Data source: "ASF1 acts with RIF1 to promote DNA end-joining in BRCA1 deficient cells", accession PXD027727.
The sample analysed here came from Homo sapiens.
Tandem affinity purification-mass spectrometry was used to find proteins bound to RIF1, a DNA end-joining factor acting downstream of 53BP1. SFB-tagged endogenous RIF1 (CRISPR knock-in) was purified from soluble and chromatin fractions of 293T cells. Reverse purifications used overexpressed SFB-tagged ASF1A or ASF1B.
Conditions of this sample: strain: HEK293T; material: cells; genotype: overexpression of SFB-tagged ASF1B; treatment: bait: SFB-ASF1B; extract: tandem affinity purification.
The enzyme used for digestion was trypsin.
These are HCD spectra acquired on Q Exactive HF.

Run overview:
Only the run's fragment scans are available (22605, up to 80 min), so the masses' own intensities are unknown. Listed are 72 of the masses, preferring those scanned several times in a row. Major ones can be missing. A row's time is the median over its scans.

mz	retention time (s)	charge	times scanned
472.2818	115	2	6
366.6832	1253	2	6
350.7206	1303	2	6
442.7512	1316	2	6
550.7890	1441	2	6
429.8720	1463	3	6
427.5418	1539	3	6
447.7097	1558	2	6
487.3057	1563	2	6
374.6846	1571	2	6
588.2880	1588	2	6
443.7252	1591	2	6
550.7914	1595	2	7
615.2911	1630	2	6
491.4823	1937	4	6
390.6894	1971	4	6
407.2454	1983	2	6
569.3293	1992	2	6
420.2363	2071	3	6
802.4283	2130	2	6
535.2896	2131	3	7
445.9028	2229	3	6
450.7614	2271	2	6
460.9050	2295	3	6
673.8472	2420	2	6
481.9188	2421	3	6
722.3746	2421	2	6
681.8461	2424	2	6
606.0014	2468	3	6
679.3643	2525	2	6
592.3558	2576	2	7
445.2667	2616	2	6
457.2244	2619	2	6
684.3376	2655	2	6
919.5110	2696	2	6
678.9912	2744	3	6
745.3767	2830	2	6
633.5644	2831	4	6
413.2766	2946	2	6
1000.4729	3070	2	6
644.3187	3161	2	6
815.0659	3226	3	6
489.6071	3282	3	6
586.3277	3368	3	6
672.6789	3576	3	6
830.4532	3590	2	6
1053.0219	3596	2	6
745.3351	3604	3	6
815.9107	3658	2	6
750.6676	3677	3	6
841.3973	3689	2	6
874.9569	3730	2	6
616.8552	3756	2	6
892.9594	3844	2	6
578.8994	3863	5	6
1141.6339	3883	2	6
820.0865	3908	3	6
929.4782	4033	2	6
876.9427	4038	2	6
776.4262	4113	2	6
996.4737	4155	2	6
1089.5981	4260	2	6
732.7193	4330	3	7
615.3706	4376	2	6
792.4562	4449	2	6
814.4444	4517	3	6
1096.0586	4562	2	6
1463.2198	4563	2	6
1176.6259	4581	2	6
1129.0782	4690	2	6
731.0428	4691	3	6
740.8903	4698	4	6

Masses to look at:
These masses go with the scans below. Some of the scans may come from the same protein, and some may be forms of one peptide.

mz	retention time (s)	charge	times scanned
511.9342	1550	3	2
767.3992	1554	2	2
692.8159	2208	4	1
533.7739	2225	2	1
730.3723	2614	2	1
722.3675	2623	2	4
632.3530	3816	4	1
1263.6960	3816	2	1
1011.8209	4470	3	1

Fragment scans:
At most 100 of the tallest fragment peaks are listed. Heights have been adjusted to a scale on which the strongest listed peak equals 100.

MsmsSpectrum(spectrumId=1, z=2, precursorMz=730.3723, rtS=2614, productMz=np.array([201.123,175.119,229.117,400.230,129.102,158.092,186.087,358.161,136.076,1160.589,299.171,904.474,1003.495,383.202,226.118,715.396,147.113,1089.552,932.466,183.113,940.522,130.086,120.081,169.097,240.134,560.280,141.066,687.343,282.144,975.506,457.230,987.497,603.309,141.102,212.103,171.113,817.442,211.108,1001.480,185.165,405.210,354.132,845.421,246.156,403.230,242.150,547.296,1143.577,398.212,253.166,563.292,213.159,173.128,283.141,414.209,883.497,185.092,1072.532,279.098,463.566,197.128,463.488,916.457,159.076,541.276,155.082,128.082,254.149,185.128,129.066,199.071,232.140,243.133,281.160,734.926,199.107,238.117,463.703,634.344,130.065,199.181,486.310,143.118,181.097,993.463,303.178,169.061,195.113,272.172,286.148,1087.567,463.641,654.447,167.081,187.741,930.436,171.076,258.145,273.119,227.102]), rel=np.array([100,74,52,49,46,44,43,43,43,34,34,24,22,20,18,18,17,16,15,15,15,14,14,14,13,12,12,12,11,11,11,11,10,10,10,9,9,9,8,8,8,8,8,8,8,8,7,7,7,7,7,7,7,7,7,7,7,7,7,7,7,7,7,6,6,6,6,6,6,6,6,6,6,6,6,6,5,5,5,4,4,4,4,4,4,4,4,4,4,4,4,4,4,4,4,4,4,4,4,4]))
Ranking: not identified

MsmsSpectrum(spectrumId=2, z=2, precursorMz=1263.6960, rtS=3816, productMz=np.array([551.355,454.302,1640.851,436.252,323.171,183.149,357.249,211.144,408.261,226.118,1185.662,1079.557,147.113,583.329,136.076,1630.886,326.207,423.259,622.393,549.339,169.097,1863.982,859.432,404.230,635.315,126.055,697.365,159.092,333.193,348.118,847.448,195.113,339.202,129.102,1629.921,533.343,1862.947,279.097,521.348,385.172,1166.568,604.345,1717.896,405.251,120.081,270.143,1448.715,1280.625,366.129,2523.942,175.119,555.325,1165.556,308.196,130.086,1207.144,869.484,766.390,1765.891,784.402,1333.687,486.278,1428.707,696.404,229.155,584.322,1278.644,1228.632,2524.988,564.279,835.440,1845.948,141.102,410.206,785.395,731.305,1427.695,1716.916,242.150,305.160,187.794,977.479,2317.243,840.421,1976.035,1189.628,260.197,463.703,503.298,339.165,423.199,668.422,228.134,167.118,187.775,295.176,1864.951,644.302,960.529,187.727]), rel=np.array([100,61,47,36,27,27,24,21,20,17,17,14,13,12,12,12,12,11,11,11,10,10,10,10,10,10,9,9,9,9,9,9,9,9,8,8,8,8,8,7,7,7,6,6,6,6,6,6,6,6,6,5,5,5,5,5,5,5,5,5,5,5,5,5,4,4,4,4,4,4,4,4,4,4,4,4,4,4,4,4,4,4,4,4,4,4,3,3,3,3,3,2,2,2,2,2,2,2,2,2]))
Ranking:
- LPPQIFNSPFSLPSEHLAPPPLK (0.99)
From: Probable helicase with zinc finger domain (HELZ, P42694)
Peaks accounted for:
120.081 imm(F)
129.102 y1-H2O+
130.086 y1-NH3+
147.113 y1+
183.149 a2+
211.144 b2+
260.197 y2+
308.196 b3+
323.171 int(PPQ)
339.202 int(PQI)
357.249 y3+
405.251 int(PPPL)
408.261 a4+
436.252 b4+
454.302 y4+
521.348 a5+
549.339 b5+
551.355 y5+
564.279 int(PSEHL)
584.322 y11-H2O++
622.393 y6+
635.315 int(PSEHLA)
696.404 b6+
697.365 int(PPQIFN)
1185.662 y11+
1207.144 y22++
1228.632 b11+
1629.921 y15+
1716.916 y16+
1976.035 b18+

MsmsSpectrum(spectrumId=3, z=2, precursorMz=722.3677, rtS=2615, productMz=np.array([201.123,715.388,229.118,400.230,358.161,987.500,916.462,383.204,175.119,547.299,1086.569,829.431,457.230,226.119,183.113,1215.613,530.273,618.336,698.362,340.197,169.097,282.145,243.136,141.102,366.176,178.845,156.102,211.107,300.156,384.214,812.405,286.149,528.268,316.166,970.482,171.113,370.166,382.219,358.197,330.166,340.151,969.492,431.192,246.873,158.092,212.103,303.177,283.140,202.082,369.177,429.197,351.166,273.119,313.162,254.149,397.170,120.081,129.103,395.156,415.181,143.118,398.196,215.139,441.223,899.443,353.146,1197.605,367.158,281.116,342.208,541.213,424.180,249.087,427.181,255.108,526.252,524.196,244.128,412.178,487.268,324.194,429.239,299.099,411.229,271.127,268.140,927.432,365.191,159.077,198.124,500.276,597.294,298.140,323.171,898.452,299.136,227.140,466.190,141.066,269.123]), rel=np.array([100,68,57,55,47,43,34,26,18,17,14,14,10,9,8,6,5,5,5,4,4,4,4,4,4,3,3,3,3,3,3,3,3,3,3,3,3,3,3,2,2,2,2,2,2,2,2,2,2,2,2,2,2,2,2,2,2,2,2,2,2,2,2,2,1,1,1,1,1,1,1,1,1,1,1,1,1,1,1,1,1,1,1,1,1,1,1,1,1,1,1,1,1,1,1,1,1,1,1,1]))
Ranking:
- DIEVASNPAFPQR (0.99)
From: Probable helicase with zinc finger domain (HELZ, P42694)
Peaks accounted for:
120.081 imm(F)
141.066 int(AS-H2O)
141.102 int(PA-CO)
143.118 int(VA-CO)
158.092 y1-NH3+
159.077 int(AS)
169.097 int(PA)
171.113 int(VA)
175.119 y1+
198.124 int(PQ-CO)
201.123 a2+
202.082 int(SN)
211.107 b2-H2O+
212.103 int(NP)
215.139 int(IE-CO)
226.119 int(PQ)
229.118 b2+
243.136 int(IE)
255.108 int(ASN-H2O)
273.119 int(ASN)
282.145 int(EVA-H2O)
283.140 int(NPA)
286.149 y2-NH3+
299.136 int(SNP)
300.156 int(EVA)
303.177 y2+
316.166 int(PAF)
330.166 a3+
340.151 b3-H2O+
358.161 b3+
358.197 y6++
382.219 y3-H2O+
383.204 y3-NH3+
400.230 y3+
457.230 b4+
528.268 b5+
530.273 y4-NH3+
547.299 y4+
597.294 b6-H2O+
618.336 y5+
698.362 y6-NH3+
715.388 y6+
812.405 y7-NH3+
829.431 y7+
898.452 y8-H2O+
899.443 y8-NH3+
916.462 y8+
969.492 y9-H2O+
970.482 y9-NH3+
987.500 y9+
1086.569 y10+
1197.605 y11-H2O+
1215.613 y11+

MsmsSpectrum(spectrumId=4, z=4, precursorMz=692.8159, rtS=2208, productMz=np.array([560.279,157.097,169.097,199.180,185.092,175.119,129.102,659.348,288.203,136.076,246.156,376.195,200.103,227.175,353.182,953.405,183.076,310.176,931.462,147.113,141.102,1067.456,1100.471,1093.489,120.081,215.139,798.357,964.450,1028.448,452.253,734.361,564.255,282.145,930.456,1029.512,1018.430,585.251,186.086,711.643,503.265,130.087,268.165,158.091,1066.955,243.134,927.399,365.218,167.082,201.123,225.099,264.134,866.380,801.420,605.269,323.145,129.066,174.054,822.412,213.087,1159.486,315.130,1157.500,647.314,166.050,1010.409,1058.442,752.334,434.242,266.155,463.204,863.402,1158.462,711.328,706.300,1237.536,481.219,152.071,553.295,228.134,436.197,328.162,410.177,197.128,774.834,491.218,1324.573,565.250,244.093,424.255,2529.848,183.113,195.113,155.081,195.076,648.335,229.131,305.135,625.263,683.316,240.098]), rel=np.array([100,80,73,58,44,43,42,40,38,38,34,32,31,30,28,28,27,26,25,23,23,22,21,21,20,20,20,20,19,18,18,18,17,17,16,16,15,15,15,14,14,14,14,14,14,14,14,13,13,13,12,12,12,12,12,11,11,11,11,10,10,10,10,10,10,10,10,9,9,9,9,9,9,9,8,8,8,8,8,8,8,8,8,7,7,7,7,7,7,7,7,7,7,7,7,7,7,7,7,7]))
Ranking:
- SPPAVPSPPSSTDHSSHFSNFNDNSR (0.99)
From: Probable helicase with zinc finger domain (HELZ, P42694)
Peaks accounted for:
120.081 imm(F)
157.097 a2+
158.091 y1-NH3+
167.082 b2-H2O+
175.119 y1+
185.092 b2+
264.134 b3-H2O+
268.165 int(PAV)
282.145 b3+
353.182 b4+
365.218 int(PPAV)
376.195 y3+
424.255 a5+
434.242 b5-H2O+
452.253 b5+
491.218 y4+
585.251 int(PPSSTD)
605.269 y5+
625.263 int(PSSTDH)
706.300 y12++
711.643 y19+++
752.334 y6+
774.834 y13++
798.357 b23+++
866.380 y7+
953.405 y8+
1018.430 y18++
1058.442 y19-NH3++
1066.955 y19++
1067.456 y19++ 13C
1100.471 y9+
1237.536 y10+
1324.573 y11+
Another precursor seems to contribute: LLETESFQM[+15.9949]NR (2+, m/z 692.34): b2+ 227.175, y3+ 436.197, y4+ 564.255, y5+ 711.328, y7+ 927.399, y8+ 1028.448

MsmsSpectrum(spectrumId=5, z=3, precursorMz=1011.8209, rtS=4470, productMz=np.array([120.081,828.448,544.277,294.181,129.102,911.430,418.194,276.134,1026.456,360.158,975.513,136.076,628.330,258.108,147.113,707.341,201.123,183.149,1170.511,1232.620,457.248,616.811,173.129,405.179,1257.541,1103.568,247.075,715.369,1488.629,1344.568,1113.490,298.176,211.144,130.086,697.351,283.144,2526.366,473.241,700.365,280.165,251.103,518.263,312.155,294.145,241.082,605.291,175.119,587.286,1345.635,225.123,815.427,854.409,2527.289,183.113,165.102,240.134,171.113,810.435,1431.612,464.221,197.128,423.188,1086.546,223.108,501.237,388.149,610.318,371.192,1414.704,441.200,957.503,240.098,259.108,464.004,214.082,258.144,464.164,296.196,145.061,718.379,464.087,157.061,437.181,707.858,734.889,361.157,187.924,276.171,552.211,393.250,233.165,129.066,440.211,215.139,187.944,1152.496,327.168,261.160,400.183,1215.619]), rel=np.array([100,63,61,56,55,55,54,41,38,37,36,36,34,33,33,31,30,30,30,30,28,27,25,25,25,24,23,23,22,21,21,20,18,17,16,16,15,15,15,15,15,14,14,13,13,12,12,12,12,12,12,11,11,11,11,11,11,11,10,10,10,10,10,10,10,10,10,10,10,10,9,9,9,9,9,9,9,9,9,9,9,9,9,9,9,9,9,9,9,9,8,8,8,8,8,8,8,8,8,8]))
Ranking:
- KSSDPLSLFQELSLGSSSGSN[+0.9840]GFYSYFK (0.99)
From: Probable helicase with zinc finger domain (HELZ, P42694)
Peaks accounted for:
120.081 imm(F)
129.102 y1-H2O+
130.086 y1-NH3+
136.076 imm(Y)
145.061 int(GS)
147.113 y1+
171.113 int(LG)
173.129 int(LS-CO)
183.113 int(LS-H2O)
183.149 int(PL-CO)
201.123 int(LS)
211.144 int(PL)
223.108 int(YS-CO)
233.165 int(LF-CO)
240.098 int(QE-H2O)
240.134 int(SLG-H2O)
251.103 int(YS)
258.108 int(QE)
258.144 int(SLG)
261.160 int(LF)
276.134 int(FQ)
276.171 y2-H2O+
280.165 int(PLS-H2O)
294.181 y2+
298.176 int(PLS)
371.192 int(QEL)
400.183 b4-H2O+
405.179 int(FQE)
418.194 b4+
457.248 y3+
518.263 int(LFQE)
544.277 y4+
610.318 b6-H2O+
616.811 b11++
628.330 b6+
697.351 b7-H2O+
707.341 y5+
707.858 b13-H2O++
715.369 b7+
810.435 b8-H2O+
828.448 b8+
854.409 y6+
911.430 y7+
957.503 b9-H2O+
975.513 b9+
1026.456 y8+
1086.546 b10-NH3+
1103.568 b10+
1113.490 y9+
1152.496 y10-H2O+
1170.511 y10+
1232.620 b11+
1257.541 y11+
1344.568 y12+
1431.612 y13+
1488.629 y14+

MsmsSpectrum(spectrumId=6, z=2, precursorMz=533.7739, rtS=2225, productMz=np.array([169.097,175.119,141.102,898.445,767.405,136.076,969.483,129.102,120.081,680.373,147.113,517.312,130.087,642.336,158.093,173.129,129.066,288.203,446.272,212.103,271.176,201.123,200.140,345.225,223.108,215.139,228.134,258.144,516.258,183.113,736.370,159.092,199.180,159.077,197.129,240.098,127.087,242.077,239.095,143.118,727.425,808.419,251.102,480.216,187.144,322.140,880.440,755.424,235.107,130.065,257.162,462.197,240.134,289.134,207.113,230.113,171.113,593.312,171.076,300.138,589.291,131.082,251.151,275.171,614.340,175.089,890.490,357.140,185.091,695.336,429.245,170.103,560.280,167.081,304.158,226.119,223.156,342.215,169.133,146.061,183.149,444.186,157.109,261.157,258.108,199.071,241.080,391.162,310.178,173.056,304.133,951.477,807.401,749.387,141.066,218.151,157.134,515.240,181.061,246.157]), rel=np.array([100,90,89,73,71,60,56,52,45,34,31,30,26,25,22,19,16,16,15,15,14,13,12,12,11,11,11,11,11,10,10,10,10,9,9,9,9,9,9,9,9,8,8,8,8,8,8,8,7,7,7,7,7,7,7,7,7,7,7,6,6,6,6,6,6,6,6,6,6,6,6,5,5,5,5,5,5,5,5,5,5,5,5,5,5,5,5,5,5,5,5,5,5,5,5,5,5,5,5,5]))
Ranking:
- PAMSYASALR (0.99)
From: Probable helicase with zinc finger domain (HELZ, P42694)
Peaks accounted for:
131.082 int(AS-CO)
136.076 imm(Y)
141.066 int(AS-H2O)
141.102 a2+
157.109 y1-H2O+
158.093 y1-NH3+
159.077 int(AS)
169.097 b2+
170.103 b2+ 13C
175.119 y1+
207.113 int(YA-CO)
212.103 int(ASA-H2O)
223.108 int(SY-CO)
230.113 int(ASA)
235.107 int(YA)
251.102 int(SY)
271.176 y2-NH3+
288.203 y2+
300.138 b3+
322.140 int(SYA)
342.215 y3-NH3+
429.245 y4-NH3+
446.272 y4+
517.312 y5+
680.373 y6+
749.387 y7-H2O+
767.405 y7+
880.440 y8-H2O+
898.445 y8+
951.477 y9-H2O+
969.483 y9+

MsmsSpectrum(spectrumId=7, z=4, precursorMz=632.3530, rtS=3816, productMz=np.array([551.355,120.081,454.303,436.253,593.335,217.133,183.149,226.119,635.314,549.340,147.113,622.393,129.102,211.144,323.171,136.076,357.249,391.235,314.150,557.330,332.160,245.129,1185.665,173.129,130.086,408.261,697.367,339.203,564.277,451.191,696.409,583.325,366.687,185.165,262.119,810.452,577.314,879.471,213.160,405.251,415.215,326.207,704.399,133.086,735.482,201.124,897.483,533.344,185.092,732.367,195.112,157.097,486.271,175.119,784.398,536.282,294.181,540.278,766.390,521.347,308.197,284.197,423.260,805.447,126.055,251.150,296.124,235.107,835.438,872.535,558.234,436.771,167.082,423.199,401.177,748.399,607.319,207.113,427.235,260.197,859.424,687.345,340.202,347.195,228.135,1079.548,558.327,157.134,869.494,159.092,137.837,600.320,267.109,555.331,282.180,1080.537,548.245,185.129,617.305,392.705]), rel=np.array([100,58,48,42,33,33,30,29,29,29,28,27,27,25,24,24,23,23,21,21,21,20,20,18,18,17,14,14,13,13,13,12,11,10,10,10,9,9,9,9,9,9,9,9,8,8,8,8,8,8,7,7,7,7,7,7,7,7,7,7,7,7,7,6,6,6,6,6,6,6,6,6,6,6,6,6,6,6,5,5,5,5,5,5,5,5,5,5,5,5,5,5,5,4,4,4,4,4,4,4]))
Same neutral mass as scan 2, in a different charge state and at about the same time. Recurring here: scan 2's b6+, y1+, y2+, y3+, y4+, y5+, y6+ and y11+.
Ranking:
- LPPQIFNSPFSLPSEHLAPPPLK (0.99)
From: Probable helicase with zinc finger domain (HELZ, P42694)
Peaks accounted for:
120.081 imm(F)
129.102 y1-H2O+
130.086 y1-NH3+
147.113 y1+
157.097 int(SP-CO)
157.134 int(LA-CO)
167.082 int(SP-H2O)
173.129 int(SL-CO)
183.149 a2+
185.092 int(SP)
185.129 int(LA)
195.112 int(PP)
201.124 int(SL)
207.113 int(FS-CO)
211.144 b2+
217.133 int(PF-CO)
226.119 int(PQ)
235.107 int(FS)
245.129 int(PF)
251.150 int(HL)
260.197 y2+
262.119 int(FN)
267.109 int(EH)
282.180 int(LAP)
308.197 b3+
314.150 int(SPF-H2O)
323.171 int(PPQ)
332.160 int(SPF)
339.203 int(PQI)
357.249 y3+
405.251 int(PPPL)
408.261 a4+
436.253 b4+
436.771 y8++
451.191 int(PSEH)
454.303 y4+
486.271 int(PQIF)
521.347 a5+
549.340 b5+
551.355 y5+
564.277 int(PSEHL)
583.325 int(PPQIF)
593.335 y11++
622.393 y6+
635.314 int(PSEHLA)
687.345 int(PQIFNS)
696.409 b6+
697.367 int(PPQIFN)
735.482 y7+
810.452 b7+
869.494 a8+
872.535 y8+
879.471 b8-H2O+
897.483 b8+
1185.665 y11+

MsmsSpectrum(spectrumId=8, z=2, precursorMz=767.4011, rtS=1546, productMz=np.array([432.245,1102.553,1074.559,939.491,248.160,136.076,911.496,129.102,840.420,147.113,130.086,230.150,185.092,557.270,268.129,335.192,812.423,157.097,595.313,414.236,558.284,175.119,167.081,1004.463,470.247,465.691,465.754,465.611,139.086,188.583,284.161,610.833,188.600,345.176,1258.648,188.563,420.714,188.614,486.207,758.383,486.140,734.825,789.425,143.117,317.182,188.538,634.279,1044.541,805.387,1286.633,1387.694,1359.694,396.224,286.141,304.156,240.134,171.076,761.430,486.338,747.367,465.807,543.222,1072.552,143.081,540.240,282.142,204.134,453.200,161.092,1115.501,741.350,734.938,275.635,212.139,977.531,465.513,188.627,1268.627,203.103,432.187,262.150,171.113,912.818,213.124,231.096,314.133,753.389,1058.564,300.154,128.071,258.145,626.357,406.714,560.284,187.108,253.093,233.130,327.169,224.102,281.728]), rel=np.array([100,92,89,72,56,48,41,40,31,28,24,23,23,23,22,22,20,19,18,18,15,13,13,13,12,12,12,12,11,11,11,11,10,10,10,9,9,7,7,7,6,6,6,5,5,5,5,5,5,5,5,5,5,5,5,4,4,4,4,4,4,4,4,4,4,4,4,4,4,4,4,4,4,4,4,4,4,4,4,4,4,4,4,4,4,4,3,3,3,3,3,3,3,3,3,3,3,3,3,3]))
Ranking:
- SPESRPSVVYPSTK (0.99)
From: Probable helicase with zinc finger domain (HELZ, P42694)
Peaks accounted for:
129.102 y1-H2O+
130.086 y1-NH3+
136.076 imm(Y)
147.113 y1+
157.097 a2+
167.081 b2-H2O+
185.092 b2+
187.108 int(SV)
230.150 y2-H2O+
248.160 y2+
284.161 int(PSV)
286.141 a3+
314.133 b3+
317.182 y3-H2O+
335.192 y3+
414.236 y4-H2O+
420.714 b8++
432.245 y4+
470.247 b9++
540.240 b5-NH3+
557.270 b5+
595.313 y5+
610.833 y11++
741.350 b7+
758.383 p-H2O++
812.423 a8+
840.420 b8+
911.496 a9+
939.491 b9+
977.531 y9+
1074.559 a10+
1102.553 b10+
1258.648 a12+
1268.627 b12-H2O+
1286.633 b12+
1359.694 a13+
1387.694 b13+

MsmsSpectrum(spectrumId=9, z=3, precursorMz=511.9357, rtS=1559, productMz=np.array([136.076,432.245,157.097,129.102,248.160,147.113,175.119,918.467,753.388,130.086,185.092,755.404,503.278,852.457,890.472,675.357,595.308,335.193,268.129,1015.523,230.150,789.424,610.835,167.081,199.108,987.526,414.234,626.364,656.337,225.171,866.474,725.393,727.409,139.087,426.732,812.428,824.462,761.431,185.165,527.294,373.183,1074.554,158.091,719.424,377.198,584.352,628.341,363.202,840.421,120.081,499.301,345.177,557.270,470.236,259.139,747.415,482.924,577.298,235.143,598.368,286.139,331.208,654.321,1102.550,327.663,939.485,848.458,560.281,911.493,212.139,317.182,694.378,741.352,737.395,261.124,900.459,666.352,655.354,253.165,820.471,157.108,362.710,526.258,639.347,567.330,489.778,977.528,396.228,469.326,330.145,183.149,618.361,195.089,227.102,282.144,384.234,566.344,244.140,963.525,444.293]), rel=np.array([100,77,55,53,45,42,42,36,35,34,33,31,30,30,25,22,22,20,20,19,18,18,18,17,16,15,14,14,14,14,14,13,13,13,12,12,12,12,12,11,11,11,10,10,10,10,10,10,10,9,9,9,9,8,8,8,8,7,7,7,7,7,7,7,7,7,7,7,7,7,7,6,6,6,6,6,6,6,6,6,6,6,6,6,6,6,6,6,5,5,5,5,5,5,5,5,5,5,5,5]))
Same neutral mass as scan 8, at another charge and at about the same time. Recurring here: scan 8's b10+, y1+, y2+, y3+, y4+, y5+, y9+ and y11++.
Ranking:
- SPESRPSVVYPSTK (0.99)
From: Probable helicase with zinc finger domain (HELZ, P42694)
Peaks accounted for:
129.102 y1-H2O+
130.086 y1-NH3+
136.076 imm(Y)
147.113 y1+
157.097 a2+
167.081 b2-H2O+
185.092 b2+
199.108 int(PE-CO)
227.102 int(PE)
230.150 y2-H2O+
244.140 int(SR)
248.160 y2+
261.124 int(YP)
286.139 a3+
317.182 y3-H2O+
327.663 b6++
335.193 y3+
373.183 int(ESR)
414.234 y4-H2O+
432.245 y4+
470.236 int(PESR)
482.924 y13+++
557.270 b5+
577.298 y5-H2O+
595.308 y5+
610.835 y11++
654.321 b6+
666.352 y12-H2O++
675.357 y12++
694.378 y6+
741.352 b7+
812.428 a8+
840.421 b8+
911.493 a9+
939.485 b9+
977.528 y9+
1074.554 a10+
1102.550 b10+
Another precursor seems to contribute: RLNISYTR (2+, m/z 511.79): y1+ 175.119, b3+ 384.234, y4+ 526.258, b5+ 584.352, y5+ 639.347, b6+ 747.415, y6+ 753.388, b7+ 848.458, y7+ 866.474

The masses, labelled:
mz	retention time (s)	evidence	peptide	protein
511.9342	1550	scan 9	SPESRPSVVYPSTK	HELZ
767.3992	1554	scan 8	SPESRPSVVYPSTK	HELZ
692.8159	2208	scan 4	SPPAVPSPPSSTDHSSHFSNFNDNSR	HELZ
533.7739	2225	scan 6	PAMSYASALR	HELZ
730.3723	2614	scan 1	unknown	-
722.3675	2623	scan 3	DIEVASNPAFPQR	HELZ
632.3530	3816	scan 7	LPPQIFNSPFSLPSEHLAPPPLK	HELZ
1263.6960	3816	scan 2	LPPQIFNSPFSLPSEHLAPPPLK	HELZ
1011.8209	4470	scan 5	KSSDPLSLFQELSLGSSSGSN[+0.9840]GFYSYFK	HELZ

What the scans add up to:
- Scans 2, 3, 4, 5, 6, 7, 8 and 9: 6 peptides of Probable helicase with zinc finger domain (HELZ, P42694). These scans cover residues 1317-1330, 1614-1675, 1892-1901 and 1915-1942 of its 1942 residues.